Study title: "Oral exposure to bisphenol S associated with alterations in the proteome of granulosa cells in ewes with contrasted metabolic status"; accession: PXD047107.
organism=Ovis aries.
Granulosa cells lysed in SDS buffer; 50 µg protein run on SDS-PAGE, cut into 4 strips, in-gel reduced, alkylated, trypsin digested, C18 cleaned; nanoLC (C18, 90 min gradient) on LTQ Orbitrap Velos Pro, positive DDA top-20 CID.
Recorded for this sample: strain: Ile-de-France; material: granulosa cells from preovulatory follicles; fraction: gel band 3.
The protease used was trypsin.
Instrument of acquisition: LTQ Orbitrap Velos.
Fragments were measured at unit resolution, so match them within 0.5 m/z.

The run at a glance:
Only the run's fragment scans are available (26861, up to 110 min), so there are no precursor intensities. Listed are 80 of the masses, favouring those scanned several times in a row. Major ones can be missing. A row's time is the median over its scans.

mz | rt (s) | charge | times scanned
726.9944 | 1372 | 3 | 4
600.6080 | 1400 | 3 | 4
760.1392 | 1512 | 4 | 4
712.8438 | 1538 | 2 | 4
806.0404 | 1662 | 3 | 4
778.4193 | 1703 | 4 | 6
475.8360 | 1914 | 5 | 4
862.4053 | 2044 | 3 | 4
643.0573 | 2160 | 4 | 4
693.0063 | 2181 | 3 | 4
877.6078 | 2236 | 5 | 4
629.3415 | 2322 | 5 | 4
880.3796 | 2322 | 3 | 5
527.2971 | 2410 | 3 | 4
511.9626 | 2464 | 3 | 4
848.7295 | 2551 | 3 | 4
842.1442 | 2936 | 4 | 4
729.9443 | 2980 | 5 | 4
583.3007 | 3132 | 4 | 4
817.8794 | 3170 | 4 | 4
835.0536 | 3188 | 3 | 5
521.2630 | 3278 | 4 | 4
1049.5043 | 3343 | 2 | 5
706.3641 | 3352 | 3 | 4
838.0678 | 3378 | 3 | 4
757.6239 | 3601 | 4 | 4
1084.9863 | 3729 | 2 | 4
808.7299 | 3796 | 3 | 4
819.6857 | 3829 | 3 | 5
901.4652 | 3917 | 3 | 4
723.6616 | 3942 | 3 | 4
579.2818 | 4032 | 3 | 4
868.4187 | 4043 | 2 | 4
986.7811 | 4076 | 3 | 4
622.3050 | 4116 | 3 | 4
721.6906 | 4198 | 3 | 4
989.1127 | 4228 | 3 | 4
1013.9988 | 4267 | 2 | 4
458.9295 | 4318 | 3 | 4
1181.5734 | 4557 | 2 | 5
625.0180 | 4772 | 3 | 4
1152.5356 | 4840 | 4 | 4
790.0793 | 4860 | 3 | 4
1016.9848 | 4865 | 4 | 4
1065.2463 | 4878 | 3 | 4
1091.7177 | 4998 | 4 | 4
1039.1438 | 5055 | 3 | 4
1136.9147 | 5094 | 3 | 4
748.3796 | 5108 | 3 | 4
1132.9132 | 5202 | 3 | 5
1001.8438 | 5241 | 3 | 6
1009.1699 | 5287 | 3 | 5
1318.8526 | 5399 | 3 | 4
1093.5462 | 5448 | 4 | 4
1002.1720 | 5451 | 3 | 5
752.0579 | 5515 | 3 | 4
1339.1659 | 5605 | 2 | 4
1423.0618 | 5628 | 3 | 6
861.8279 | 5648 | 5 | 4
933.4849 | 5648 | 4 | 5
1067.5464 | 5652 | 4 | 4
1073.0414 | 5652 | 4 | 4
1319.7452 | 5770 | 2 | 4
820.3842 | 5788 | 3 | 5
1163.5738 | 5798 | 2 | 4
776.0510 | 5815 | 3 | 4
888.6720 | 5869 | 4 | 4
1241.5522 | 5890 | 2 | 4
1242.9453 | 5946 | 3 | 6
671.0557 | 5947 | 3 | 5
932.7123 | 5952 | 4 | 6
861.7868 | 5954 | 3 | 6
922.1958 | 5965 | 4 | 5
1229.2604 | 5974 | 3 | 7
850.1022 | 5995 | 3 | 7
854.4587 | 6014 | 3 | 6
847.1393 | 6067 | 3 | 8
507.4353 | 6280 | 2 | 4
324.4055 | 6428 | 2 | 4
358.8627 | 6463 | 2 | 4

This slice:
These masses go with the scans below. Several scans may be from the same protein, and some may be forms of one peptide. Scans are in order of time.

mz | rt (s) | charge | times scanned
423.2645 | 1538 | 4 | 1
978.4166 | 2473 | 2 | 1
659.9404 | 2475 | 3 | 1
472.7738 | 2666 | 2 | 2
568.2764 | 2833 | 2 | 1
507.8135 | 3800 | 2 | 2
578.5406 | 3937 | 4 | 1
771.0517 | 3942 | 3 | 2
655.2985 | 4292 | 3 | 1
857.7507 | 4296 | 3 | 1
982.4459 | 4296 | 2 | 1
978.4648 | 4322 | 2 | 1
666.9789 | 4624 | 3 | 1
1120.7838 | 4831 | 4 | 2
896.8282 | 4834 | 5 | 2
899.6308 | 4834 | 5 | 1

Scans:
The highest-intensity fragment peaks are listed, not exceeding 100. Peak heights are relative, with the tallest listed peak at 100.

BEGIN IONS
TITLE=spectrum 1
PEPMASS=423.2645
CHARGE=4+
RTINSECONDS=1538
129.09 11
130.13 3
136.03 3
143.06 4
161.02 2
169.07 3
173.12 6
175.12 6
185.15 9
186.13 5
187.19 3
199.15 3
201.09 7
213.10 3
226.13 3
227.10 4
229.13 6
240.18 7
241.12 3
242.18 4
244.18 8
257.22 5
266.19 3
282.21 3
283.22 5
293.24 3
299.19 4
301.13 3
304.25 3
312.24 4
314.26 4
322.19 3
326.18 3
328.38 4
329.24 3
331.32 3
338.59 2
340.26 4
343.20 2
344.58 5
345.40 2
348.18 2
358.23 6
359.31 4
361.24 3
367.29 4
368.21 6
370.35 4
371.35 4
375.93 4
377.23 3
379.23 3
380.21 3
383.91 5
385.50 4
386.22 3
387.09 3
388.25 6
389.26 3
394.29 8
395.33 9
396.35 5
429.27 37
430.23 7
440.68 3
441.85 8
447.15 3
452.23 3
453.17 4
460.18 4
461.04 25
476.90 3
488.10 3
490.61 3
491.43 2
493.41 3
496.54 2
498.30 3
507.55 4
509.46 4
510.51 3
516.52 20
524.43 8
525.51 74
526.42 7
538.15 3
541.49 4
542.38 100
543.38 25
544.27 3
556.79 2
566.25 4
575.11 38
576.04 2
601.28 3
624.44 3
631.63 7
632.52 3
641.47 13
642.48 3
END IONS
Best match: KQTALVELLK[+57.0215]HKPK
Confidence: 0.35
Other candidates: KQTALVELLKH[+57.0215]KPK (prob. 0.25); KQTALVELLKHK[+57.0215]PK (prob. 0.10)
Interpreted peaks (first sequence):
  542.38 b5
  525.51 y8++
  575.11 y9++
  429.27 b4
  543.38 b5 13C
  461.04 y7++
  516.52 y8-H2O++
  641.47 b6
  129.09 y1-H2O or b2++
  244.18 y2
  430.23 b4 13C
  358.23 b3
  257.22 b2
  642.48 b6 13C

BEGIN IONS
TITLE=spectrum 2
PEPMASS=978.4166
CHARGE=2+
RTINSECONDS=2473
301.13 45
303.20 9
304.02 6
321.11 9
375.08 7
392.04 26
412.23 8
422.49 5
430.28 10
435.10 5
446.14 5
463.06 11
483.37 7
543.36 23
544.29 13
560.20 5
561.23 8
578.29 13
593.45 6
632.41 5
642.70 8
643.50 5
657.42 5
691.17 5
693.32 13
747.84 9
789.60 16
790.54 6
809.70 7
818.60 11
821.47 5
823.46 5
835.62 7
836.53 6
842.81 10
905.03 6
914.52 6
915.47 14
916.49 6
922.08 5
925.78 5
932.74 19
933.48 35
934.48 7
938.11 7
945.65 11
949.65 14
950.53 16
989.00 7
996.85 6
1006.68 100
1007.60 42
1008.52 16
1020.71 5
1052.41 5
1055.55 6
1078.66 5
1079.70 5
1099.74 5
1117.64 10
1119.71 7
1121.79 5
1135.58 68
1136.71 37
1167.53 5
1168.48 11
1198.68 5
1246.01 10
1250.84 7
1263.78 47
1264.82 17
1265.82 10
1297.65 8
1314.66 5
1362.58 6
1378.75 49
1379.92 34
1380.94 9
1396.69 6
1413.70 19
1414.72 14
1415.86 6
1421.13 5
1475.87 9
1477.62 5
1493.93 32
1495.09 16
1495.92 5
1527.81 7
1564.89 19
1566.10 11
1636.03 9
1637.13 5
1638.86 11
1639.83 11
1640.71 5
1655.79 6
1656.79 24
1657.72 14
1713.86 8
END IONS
Best match: C[+57.0215]C[+57.0215]AADDKEGC[+57.0215]FVLEGPK
Confidence: 0.99
Interpreted peaks:
  1006.68 y9
  1135.58 y10
  1378.75 y12
  1263.78 y11
  301.13 y3
  1136.71 y10 13C
  933.48 b8-NH3
  1379.92 y12 13C
  1493.93 y13
  392.04 b3
  543.36 y5
  1564.89 y14
  1413.70 b12
  1264.82 y11 13C
  950.53 b8
  1495.09 y13 13C
  789.60 y7
  949.65 y8
  1414.72 b12 13C
  578.29 b5
  693.32 b6
  1638.86 b14-NH3
  1639.83 b14-NH3 13C
  818.60 y15++
  463.06 b4
  1117.64 y10-H2O
  430.28 y4
  747.84 y13++
  303.20 b2-H2O
  321.11 b2
  1636.03 y15
  1475.87 y13-H2O
  642.70 y6
  1297.65 b11-NH3
  934.48 b8-NH3 13C
  1655.79 b14
  1396.69 b12-NH3
  790.54 y7 13C
  1314.66 b11
  1167.53 b10
  821.47 b7
  1637.13 y15 13C

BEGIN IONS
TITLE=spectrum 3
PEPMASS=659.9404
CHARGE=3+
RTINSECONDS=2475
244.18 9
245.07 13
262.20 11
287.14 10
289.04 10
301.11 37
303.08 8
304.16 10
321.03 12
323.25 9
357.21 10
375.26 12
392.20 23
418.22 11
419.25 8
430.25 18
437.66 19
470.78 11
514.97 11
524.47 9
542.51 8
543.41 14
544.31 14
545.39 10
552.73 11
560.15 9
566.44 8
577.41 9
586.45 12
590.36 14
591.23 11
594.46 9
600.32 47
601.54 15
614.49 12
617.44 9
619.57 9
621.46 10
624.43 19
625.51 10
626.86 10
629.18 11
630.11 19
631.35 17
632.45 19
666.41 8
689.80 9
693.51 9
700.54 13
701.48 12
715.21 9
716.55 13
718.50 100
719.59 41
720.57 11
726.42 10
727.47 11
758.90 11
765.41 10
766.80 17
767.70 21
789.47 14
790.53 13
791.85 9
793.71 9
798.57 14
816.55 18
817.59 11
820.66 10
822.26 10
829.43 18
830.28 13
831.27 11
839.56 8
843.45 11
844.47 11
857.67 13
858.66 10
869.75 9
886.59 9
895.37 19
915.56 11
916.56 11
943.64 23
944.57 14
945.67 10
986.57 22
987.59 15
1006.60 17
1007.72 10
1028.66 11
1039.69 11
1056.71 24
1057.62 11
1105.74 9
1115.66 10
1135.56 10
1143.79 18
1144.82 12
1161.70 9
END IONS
Compared with scan 2, the neutral mass is about 21.98 Da heavier. Shared peaks include that scan's b2, b3, y3, y4, y5, y7, y9 and y10. Moved by the same mass, divided by the ion's charge: that scan's b6 to 715.21, y15++ to 829.43.
Best match: C[+57.0215]C[+57.0215]AADDKEGC[+57.0215]FVLEGPK + a sodium ion in place of a proton (+21.982 Da) (site open)
Confidence: 0.90
Interpreted peaks:
  718.50 b12++
  301.11 y3
  392.20 b3
  632.45 y11++
  430.25 y4
  829.43 y15++
  1006.60 y9
  789.47 y7
  543.41 y5
  321.03 b2
  916.56 b16++
  1007.72 y9 13C
  1135.56 y10
  244.18 y2
  715.21 b6
  303.08 b2-H2O
  839.56 b14++

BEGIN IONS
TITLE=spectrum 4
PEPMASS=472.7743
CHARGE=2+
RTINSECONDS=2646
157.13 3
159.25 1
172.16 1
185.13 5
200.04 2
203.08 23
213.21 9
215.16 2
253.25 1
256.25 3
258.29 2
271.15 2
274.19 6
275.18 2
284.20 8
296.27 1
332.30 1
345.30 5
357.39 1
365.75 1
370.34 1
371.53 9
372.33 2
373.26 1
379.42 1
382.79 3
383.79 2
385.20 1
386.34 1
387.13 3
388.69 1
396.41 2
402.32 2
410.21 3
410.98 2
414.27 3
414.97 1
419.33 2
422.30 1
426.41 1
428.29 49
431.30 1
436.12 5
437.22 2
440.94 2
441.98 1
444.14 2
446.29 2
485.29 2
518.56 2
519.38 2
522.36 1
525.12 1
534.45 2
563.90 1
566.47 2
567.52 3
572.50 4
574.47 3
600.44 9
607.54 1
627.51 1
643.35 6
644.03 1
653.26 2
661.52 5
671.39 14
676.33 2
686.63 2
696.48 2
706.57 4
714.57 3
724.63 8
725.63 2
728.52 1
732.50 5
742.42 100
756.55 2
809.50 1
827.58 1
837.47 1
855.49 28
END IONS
Best match: LVASTQAALA
Confidence: 0.99
Interpreted peaks:
  742.42 b8
  855.49 b9
  203.08 y2
  671.39 b7
  600.44 b6
  213.21 b2
  284.20 b3
  274.19 y3
  732.50 y8
  661.52 y7
  345.30 y4
  574.47 y6

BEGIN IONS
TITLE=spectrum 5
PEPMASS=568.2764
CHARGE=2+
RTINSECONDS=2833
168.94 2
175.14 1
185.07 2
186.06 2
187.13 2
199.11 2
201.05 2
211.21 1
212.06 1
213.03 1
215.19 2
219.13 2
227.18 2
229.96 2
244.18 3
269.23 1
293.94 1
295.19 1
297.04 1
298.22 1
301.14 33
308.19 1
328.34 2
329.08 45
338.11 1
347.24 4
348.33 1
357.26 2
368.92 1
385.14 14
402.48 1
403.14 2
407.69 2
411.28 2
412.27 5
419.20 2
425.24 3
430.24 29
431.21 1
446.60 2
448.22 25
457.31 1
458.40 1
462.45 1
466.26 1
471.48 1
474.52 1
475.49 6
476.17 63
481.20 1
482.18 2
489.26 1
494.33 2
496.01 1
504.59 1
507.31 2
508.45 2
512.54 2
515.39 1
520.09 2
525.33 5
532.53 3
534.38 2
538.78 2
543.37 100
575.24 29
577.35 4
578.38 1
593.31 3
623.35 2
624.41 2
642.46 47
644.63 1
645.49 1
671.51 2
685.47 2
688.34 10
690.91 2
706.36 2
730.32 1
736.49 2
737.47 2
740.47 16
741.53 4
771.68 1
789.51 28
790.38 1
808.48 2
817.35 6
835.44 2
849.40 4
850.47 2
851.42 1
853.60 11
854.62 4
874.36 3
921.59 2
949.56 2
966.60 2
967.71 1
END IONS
Against scan 2, this peptide measures about 820.28 Da lighter. Recurring here: scan 2's y3, y4, y5, y6 and y7. Moved by the same mass: that scan's b10 to 347.24 (b3 here), b11 to 494.33 (b4 here), b12 to 593.31 (b5 here), b14 to 835.44 (b7 here).
Best match: EGC[+57.0215]FVLEGPK
Confidence: 0.99
Interpreted peaks:
  543.37 y5
  476.17 b4-H2O
  642.46 y6
  329.08 b3-H2O
  301.14 y3
  430.24 y4
  575.24 b5-H2O
  789.51 y7
  688.34 b6-H2O
  475.49 y8++
  817.35 b7-H2O
  525.33 y5-H2O
  412.27 y4-H2O
  347.24 b3
  874.36 b8-H2O
  593.31 b5
  244.18 y2
  835.44 b7
  706.36 b6
  494.33 b4
  227.18 y2-NH3
  790.38 y7 13C
  431.21 y4 13C

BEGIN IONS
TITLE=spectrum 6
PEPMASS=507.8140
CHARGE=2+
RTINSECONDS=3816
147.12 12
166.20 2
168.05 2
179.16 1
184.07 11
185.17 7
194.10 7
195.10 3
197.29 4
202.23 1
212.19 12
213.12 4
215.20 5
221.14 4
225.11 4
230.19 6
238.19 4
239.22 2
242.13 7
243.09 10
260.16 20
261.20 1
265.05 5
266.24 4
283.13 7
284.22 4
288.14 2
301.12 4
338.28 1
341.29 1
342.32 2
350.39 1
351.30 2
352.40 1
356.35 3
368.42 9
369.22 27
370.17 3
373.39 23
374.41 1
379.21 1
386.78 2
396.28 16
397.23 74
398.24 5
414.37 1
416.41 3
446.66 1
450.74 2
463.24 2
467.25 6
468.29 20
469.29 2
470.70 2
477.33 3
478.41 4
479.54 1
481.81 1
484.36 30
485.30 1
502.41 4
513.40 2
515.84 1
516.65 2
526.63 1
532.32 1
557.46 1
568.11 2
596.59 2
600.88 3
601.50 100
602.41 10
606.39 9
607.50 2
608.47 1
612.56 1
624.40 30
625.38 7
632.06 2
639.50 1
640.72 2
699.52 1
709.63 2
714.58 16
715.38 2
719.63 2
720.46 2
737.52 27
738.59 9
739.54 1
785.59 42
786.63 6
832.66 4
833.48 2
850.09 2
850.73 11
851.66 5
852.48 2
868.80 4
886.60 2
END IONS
Best match: QTALVELLK
Confidence: 0.99
Interpreted peaks:
  601.50 y5
  397.23 b4-NH3
  785.59 y7
  624.40 b6-H2O
  484.36 y4-H2O
  737.52 b7-H2O
  373.39 y3
  260.16 y2
  396.28 b4-H2O
  714.58 y6
  212.19 b2-H2O
  147.12 y1
  602.41 y5 13C
  738.59 b7-H2O 13C
  283.13 b3-H2O
  230.19 b2
  786.63 y7 13C
  398.24 b4-NH3 13C
  502.41 y4
  356.35 y3-NH3
  886.60 y8
  374.41 y3 13C
  485.30 y4-H2O 13C

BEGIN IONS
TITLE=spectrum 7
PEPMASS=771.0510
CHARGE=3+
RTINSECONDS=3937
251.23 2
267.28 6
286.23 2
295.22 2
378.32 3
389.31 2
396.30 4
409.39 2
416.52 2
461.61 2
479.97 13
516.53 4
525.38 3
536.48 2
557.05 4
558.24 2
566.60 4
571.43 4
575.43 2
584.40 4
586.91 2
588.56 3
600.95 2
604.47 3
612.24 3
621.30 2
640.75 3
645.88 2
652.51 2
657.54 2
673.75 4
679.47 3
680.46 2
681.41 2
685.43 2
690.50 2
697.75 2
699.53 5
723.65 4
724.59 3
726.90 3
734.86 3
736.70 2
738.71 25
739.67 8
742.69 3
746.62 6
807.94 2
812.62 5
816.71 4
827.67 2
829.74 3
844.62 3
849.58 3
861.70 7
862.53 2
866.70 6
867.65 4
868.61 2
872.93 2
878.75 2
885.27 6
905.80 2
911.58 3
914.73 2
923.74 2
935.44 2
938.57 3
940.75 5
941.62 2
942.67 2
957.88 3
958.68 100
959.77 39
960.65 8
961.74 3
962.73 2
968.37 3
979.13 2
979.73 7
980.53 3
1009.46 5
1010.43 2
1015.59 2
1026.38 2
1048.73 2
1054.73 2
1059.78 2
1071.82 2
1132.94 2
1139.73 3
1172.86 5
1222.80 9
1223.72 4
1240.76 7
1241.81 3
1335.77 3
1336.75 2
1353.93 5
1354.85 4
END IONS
Best match: FFTFHADIC[+57.0215]TLPDTEKQIK
Confidence: 0.99
Interpreted peaks:
  958.68 y8
  959.77 y8 13C
  479.97 y8++
  1222.80 b10-H2O
  861.70 y7
  979.73 b8
  1240.76 b10
  746.62 y6
  1172.86 y10
  940.75 y8-H2O
  396.30 b3
  1223.72 b10-H2O 13C
  516.53 y4
  1241.81 b10 13C
  1139.73 b9
  844.62 y7-NH3
  536.48 y9++
  941.62 y8-H2O 13C
  1071.82 y9
  862.53 y7 13C

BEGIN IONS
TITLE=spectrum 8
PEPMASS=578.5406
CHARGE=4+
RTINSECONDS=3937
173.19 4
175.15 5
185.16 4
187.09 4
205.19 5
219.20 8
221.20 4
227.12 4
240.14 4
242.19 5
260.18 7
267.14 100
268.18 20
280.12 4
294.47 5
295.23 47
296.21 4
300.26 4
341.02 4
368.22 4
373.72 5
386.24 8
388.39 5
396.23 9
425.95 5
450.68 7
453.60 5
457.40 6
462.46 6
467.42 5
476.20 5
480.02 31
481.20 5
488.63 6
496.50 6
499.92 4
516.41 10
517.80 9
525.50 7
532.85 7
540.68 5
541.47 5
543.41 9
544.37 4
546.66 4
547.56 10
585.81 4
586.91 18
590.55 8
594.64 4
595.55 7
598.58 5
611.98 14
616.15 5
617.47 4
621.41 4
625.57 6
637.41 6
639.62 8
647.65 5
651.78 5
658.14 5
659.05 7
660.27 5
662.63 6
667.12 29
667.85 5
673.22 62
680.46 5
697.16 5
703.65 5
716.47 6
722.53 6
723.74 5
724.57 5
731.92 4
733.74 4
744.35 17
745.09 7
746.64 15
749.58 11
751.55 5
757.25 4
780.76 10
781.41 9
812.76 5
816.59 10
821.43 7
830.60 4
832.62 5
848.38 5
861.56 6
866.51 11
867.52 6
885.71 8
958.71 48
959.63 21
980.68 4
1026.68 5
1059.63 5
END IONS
The same neutral mass as scan 7, at another charge and at about the same time. Recurring here: that scan's b3, y4, y6, y7 and y8++.
Best match: FFTFHADIC[+57.0215]TLPDTEKQIK
Confidence: 0.99
Interpreted peaks:
  267.14 a2
  673.22 y17+++
  958.71 y8 or y16++
  295.23 b2
  480.02 y8++
  667.12 y11++
  586.91 y10++
  746.64 y6
  611.98 b10-H2O++
  866.51 b7
  816.59 y14++
  780.76 y13++
  516.41 y4
  543.41 b4
  396.23 b3
  861.56 y7
  867.52 b7 13C
  388.39 y3
  680.46 b5
  751.55 b6
  544.37 b4 13C

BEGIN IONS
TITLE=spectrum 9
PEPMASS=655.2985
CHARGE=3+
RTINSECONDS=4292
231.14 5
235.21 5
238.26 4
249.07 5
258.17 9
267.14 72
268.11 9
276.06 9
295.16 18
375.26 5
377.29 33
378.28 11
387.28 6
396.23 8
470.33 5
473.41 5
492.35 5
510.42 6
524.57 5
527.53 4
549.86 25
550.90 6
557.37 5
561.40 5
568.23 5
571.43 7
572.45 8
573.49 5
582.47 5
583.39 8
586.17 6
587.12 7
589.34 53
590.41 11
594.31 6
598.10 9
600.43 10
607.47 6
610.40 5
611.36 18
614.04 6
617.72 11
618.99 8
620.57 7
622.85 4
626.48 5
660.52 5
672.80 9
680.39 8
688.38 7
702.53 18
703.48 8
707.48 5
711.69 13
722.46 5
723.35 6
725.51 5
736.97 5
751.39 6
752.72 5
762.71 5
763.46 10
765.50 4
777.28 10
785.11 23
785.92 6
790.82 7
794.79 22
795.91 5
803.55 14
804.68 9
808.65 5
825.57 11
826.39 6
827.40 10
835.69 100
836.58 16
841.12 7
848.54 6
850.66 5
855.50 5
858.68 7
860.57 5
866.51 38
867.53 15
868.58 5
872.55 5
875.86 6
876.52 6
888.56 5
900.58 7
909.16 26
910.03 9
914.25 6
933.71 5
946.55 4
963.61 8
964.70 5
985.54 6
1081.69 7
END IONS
Best match: not identified

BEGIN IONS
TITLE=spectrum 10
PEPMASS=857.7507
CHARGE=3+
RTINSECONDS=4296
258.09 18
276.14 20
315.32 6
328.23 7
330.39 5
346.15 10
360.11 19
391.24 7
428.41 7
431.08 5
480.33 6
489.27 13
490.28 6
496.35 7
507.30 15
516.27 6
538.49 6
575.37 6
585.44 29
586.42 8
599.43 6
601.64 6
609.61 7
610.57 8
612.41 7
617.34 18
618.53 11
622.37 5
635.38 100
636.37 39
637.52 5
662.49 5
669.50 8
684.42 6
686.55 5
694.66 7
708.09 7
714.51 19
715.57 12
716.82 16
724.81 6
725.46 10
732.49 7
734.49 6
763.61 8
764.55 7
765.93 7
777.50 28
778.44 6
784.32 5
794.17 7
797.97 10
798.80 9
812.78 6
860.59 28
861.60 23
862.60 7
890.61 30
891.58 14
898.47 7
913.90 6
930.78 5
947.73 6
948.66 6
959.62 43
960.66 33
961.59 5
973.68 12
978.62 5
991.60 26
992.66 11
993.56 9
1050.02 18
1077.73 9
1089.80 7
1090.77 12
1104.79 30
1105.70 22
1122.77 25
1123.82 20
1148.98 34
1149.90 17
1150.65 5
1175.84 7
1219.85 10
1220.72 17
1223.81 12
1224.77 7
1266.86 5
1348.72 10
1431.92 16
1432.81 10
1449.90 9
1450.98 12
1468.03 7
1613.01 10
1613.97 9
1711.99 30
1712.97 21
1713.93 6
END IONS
Best match: RPC[+71.0371]FSDLTLDETYVPKPFDEK
Confidence: 0.70
Interpreted peaks:
  635.38 y5
  959.62 y8
  636.37 y5 13C
  1148.98 b19++
  960.66 y8 13C
  890.61 b7
  1711.99 b14
  1104.79 b9
  777.50 b6
  860.59 y7
  991.60 b8
  1122.77 y9
  1712.97 b14 13C
  1123.82 y9 13C
  617.34 y5-H2O
  891.58 b7 13C
  1223.81 y10
  973.68 b8-H2O
  992.66 b8 13C
  1613.01 b13
  1219.85 b10
  725.46 b12++ or y12-H2O++
  1348.72 b11
  797.97 b13-H2O++
  1613.97 b13 13C
  1449.90 b12
  610.57 b10++
  763.61 y6
  391.24 y3
  496.35 b8++
  1224.77 y10 13C
  428.41 b3
  612.41 y10++
  575.37 b4
  778.44 b6 13C
  538.49 y4
  734.49 y12++
  662.49 b5
  1150.65 y19-H2O++

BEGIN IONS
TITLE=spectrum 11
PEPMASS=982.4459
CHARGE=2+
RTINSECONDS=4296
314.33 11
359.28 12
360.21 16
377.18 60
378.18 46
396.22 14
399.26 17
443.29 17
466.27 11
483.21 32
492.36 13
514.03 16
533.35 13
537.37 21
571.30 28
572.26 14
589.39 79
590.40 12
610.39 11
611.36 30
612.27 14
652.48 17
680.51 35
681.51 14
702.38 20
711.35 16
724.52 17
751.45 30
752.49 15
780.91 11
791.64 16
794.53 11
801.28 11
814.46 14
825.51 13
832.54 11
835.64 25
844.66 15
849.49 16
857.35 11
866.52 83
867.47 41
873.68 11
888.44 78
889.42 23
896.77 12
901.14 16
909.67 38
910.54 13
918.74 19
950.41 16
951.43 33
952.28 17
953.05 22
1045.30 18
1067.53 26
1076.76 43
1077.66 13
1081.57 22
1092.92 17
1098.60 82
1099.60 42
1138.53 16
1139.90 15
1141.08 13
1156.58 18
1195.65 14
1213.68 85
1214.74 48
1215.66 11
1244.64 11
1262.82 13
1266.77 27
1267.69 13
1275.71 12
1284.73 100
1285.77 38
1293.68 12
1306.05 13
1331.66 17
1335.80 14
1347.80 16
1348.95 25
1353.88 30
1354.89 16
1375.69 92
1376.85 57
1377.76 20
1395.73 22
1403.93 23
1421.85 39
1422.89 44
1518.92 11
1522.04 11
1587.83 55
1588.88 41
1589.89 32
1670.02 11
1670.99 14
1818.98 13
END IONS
Against scan 7, the neutral mass is about 347.25 Da lighter. Recurring here: scan 7's b3. Shifted by that mass: that scan's y8 to 611.36 (y5 here), y9 to 724.52 (y6 here), y10 to 825.51 (y7 here).
Best match: FFTFHADIC[+57.0215]TLPDTEK plus a sodium ion in place of a proton (+21.982 Da), site not determined
Confidence: 0.90
Interpreted peaks:
  1284.73 y11
  1213.68 y10
  866.52 b7
  1098.60 y9
  377.18 y3
  1587.83 b13
  1214.74 y10 13C
  1099.60 y9 13C
  1588.88 b13 13C
  867.47 b7 13C
  1421.85 y12
  1285.77 y11 13C
  680.51 b5
  751.45 b6
  1353.88 b11
  611.36 y5
  835.64 y14++
  1081.57 y9-NH3
  652.48 a5
  724.52 y6
  1354.89 b11 13C
  752.49 b6 13C
  681.51 b5 13C
  1335.80 b11-H2O
  1195.65 y10-H2O
  612.27 y5 13C
  396.22 b3
  825.51 y7
  359.28 y3-H2O
  1670.02 y14

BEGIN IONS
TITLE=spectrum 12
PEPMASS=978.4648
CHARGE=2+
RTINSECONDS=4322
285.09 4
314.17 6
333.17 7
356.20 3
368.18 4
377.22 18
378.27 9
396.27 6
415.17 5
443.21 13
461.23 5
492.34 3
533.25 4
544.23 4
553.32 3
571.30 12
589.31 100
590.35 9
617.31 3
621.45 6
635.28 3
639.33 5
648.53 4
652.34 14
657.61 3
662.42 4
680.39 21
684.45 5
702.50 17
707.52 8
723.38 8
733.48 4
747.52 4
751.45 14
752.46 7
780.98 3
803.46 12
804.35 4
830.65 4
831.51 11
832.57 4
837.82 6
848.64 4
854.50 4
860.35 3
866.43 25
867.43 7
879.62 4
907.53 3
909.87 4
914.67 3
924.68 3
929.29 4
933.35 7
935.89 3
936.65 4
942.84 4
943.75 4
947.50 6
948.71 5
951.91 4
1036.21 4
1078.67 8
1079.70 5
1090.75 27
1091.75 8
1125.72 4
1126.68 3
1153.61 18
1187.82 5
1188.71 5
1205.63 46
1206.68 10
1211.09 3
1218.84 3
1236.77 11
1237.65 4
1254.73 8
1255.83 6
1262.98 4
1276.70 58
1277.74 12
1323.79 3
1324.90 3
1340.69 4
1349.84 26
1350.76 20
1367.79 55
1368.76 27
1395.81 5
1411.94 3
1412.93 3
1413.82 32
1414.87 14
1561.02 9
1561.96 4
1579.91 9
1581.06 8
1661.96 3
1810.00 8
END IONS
Compared with scan 11, the neutral mass is about 7.96 Da lighter. Recurring here: that scan's b3, b5, b6, b7 and y3. Moved by the same mass: scan 11's b13 to 1579.91, y9 to 1090.75, y10 to 1205.63, y11 to 1276.70, y12 to 1413.82.
Best match: FFTFHADIC[+71.0371]TLPDTEK
Confidence: 0.75
Interpreted peaks:
  589.31 y5
  1276.70 y11
  1367.79 b11
  1205.63 y10
  1413.82 y12
  1090.75 y9
  1368.76 b11 13C
  1349.84 b11-H2O
  866.43 b7
  680.39 b5
  1350.76 b11-H2O 13C
  1153.61 b9
  377.22 y3
  702.50 y6
  652.34 a5
  751.45 b6
  1414.87 y12 13C
  571.30 y5-H2O
  1277.74 y11 13C
  803.46 y7
  831.51 y14++
  1236.77 b10-H2O
  1206.68 y10 13C
  1579.91 b13
  1561.02 y13
  590.35 y5 13C
  1581.06 b13 13C
  1091.75 y9 13C
  707.52 y12++
  723.38 a6
  1810.00 b15
  1254.73 b10
  867.43 b7 13C
  752.46 b6 13C
  1255.83 b10 13C
  396.27 b3
  1395.81 y12-H2O
  662.42 b5-H2O
  1237.65 b10-H2O 13C
  733.48 b6-H2O
  804.35 y7 13C
  1561.96 y13 13C
  1661.96 y14
  492.34 y4
  780.98 y13++

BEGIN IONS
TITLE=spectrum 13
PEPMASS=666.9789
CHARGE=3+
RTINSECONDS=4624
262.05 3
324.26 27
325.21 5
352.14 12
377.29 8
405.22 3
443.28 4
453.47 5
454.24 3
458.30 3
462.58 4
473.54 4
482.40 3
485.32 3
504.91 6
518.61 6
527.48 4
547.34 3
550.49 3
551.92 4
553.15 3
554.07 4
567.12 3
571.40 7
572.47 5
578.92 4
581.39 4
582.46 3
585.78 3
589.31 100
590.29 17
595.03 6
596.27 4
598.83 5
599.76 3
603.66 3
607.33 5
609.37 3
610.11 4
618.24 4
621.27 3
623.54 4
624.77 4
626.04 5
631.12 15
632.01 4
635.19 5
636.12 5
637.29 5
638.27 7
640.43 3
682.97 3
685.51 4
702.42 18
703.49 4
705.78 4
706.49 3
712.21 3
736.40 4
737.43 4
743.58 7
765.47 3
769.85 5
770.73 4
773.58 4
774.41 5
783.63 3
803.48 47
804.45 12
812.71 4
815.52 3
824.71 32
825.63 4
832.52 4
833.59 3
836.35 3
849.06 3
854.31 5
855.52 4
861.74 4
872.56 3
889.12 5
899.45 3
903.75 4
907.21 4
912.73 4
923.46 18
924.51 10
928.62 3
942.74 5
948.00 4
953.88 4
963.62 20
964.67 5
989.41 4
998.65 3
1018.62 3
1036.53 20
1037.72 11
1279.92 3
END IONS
Best match: [+57.0215]-FFTFHADIC[+57.0215]TLPDTEK
Confidence: 0.70
Interpreted peaks:
  589.31 y5
  803.48 y7
  824.71 y14++
  324.26 a2
  1036.53 b8
  963.62 y8
  702.42 y6
  923.46 b7
  590.29 y5 13C
  804.45 y7 13C
  352.14 b2
  1037.72 b8 13C
  924.51 b7 13C
  377.29 y3
  964.67 y8 13C
  737.43 b5
  703.49 y6 13C

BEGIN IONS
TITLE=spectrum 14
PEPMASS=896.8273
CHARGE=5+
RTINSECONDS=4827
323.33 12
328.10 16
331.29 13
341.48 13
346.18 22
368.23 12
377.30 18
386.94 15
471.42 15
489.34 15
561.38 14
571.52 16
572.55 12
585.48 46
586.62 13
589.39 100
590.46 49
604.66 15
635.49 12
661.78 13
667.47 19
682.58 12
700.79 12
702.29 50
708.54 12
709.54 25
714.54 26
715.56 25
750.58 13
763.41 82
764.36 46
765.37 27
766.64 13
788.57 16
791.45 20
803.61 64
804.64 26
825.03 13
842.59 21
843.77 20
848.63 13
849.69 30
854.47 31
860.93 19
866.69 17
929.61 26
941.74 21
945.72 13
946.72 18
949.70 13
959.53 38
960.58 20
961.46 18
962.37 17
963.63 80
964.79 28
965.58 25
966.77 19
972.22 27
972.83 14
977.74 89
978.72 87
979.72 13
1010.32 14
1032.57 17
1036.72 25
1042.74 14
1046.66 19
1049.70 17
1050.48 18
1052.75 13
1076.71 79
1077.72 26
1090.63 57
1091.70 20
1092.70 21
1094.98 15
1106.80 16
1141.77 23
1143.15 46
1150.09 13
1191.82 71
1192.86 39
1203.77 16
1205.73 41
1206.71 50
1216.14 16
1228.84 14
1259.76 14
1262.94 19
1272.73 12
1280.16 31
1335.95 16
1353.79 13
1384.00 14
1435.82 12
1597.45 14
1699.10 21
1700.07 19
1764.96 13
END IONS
Best match: RPC[+57.0215]FSDLTLDETYVPKPFDEKFFTFHADIC[+57.0215]TLPDTEK
Confidence: 0.99
Interpreted peaks:
  589.39 y5
  977.74 b8
  763.41 b6
  963.63 y8
  1076.71 y9
  1191.82 y10
  803.61 y7
  1090.63 b9
  702.29 y6
  590.46 y5 13C
  764.36 b6 13C
  1205.73 b10
  1192.86 y10 13C
  959.53 b8-H2O
  849.69 b14++
  964.79 y8 13C
  804.64 y7 13C
  1077.72 y9 13C
  1141.77 b19++
  960.58 b8-H2O 13C
  1091.70 b9 13C
  1262.94 y11
  377.30 y3
  571.52 y5-H2O
  489.34 b8++
  561.38 b4
  1435.82 b12
  700.79 y12++

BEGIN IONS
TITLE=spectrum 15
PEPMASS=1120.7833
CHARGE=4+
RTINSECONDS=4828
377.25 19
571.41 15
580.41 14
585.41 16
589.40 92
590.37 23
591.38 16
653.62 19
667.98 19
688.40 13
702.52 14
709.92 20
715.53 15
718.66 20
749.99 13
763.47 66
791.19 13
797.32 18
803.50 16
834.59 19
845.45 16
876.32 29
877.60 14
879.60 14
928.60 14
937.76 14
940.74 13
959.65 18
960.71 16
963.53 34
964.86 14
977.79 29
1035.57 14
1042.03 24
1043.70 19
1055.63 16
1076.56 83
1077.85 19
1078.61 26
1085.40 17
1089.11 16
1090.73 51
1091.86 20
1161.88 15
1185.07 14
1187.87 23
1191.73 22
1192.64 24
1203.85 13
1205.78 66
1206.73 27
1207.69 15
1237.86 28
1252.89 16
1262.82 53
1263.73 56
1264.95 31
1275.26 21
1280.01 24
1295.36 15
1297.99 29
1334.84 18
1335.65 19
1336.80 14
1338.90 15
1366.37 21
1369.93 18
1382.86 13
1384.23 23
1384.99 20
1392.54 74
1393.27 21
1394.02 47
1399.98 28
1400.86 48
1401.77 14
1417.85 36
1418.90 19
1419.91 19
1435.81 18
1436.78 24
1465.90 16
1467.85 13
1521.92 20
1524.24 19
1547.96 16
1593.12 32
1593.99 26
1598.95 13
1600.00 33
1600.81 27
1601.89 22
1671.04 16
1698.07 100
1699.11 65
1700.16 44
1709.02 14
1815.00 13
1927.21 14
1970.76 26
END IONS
The same neutral mass as scan 14, at another charge and at about the same time. Shared peaks include scan 14's y3, y5, y6, y7, y8, y9, y10 and y11.
Best match: RPC[+57.0215]FSDLTLDETYVPKPFDEKFFTFHADIC[+57.0215]TLPDTEK
Confidence: 0.99
Interpreted peaks:
  1698.07 b14
  589.40 y5
  1076.56 y9
  1392.54 y23++
  763.47 b6
  1205.78 b10
  1699.11 b14 13C
  1262.82 y11
  1090.73 b9
  963.53 y8
  977.79 b8
  1399.98 y12
  1206.73 b10 13C
  1280.01 y21++
  590.37 y5 13C
  1191.73 y10
  718.66 b12++
  1091.86 b9 13C
  667.98 b11++
  377.25 y3
  1435.81 b12
  959.65 b8-H2O
  803.50 y7
  571.41 y5-H2O
  702.52 y6
  1598.95 b13
  1467.85 b24++

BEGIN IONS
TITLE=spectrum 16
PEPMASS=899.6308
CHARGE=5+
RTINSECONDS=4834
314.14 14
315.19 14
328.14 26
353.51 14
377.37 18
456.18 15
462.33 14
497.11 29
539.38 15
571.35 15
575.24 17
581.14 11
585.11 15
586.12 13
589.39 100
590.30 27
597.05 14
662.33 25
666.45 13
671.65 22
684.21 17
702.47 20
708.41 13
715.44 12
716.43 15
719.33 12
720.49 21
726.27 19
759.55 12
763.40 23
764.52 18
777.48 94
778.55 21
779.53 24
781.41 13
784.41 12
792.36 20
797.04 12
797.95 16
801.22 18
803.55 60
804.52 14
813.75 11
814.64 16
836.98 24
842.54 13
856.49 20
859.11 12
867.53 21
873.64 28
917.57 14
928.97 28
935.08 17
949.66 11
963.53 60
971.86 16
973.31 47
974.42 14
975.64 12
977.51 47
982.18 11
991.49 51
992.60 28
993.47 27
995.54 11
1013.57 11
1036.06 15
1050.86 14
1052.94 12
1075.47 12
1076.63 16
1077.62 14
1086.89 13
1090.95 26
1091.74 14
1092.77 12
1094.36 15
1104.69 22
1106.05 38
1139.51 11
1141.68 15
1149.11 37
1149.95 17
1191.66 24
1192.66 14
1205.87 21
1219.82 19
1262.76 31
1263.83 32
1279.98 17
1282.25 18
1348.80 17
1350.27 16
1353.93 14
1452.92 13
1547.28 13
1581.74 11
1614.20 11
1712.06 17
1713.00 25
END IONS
Compared with scan 15, this peptide measures about 14.01 Da heavier. Shared peaks include scan 15's y5, y6, y7, y8, y9, y10, y11 and y21++. Shifted by that mass: that scan's b6 to 777.48, b8 to 991.49, b9 to 1104.69.
Best match: R[+14.0157]PC[+57.0215]FSDLTLDETYVPKPFDEKFFTFHADIC[+57.0215]TLPDTEK
Confidence: 0.80
Other candidates: RPC[+57.0215]FSD[+14.0157]LTLDETYVPKPFDEKFFTFHADIC[+57.0215]TLPDTEK (prob. 0.05)
Interpreted peaks (first sequence):
  589.39 y5
  777.48 b6
  963.53 y8
  803.55 y7
  991.49 b8
  1262.76 y11
  992.60 b8 13C
  590.30 y5 13C
  662.33 b5
  1191.66 y10
  1104.69 b9
  778.55 b6 13C
  702.47 y6
  856.49 b14++
  377.37 y3
  1279.98 y21++
  1348.80 b11
  1076.63 y9
  571.35 y5-H2O
  804.52 y7 13C
  1077.62 y9 13C
  1192.66 y10 13C

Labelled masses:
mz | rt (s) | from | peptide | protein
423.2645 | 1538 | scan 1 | KQTALVELLK[+57.0215]HKPK (only a guess) | ALB, if the peptide is right
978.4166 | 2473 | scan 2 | C[+57.0215]C[+57.0215]AADDKEGC[+57.0215]FVLEGPK | ALB
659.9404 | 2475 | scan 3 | C[+57.0215]C[+57.0215]AADDKEGC[+57.0215]FVLEGPK with a sodium ion in place of a proton (+21.982 Da); the site is not settled | ALB
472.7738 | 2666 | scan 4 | LVASTQAALA | ALB
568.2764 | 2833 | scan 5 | EGC[+57.0215]FVLEGPK | ALB
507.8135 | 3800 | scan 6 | QTALVELLK | ALB
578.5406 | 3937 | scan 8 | FFTFHADIC[+57.0215]TLPDTEKQIK | ALB
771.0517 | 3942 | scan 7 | FFTFHADIC[+57.0215]TLPDTEKQIK | ALB
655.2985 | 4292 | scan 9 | unknown | -
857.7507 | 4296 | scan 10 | RPC[+71.0371]FSDLTLDETYVPKPFDEK (uncertain) | ALB, if the peptide is right
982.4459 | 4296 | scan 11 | FFTFHADIC[+57.0215]TLPDTEK with a sodium ion in place of a proton (+21.982 Da); the site is not settled | ALB
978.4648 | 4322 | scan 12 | FFTFHADIC[+71.0371]TLPDTEK (uncertain) | ALB, if the peptide is right
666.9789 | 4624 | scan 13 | [+57.0215]-FFTFHADIC[+57.0215]TLPDTEK (uncertain) | ALB, if the peptide is right
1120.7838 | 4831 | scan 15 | RPC[+57.0215]FSDLTLDETYVPKPFDEKFFTFHADIC[+57.0215]TLPDTEK | ALB
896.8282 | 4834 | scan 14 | RPC[+57.0215]FSDLTLDETYVPKPFDEKFFTFHADIC[+57.0215]TLPDTEK | ALB
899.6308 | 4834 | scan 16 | R[+14.0157]PC[+57.0215]FSDLTLDETYVPKPFDEKFFTFHADIC[+57.0215]TLPDTEK (site uncertain) | ALB

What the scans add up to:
- Scans 2, 3, 4, 5, 6, 7, 8, 11, 14, 15 and 16: 7 peptides of Albumin (ALB, P14639). These scans cover residues 508-547, 549-557 and 581-607 of its 607 residues. Scans 1, 10, 12 and 13 may belong here too.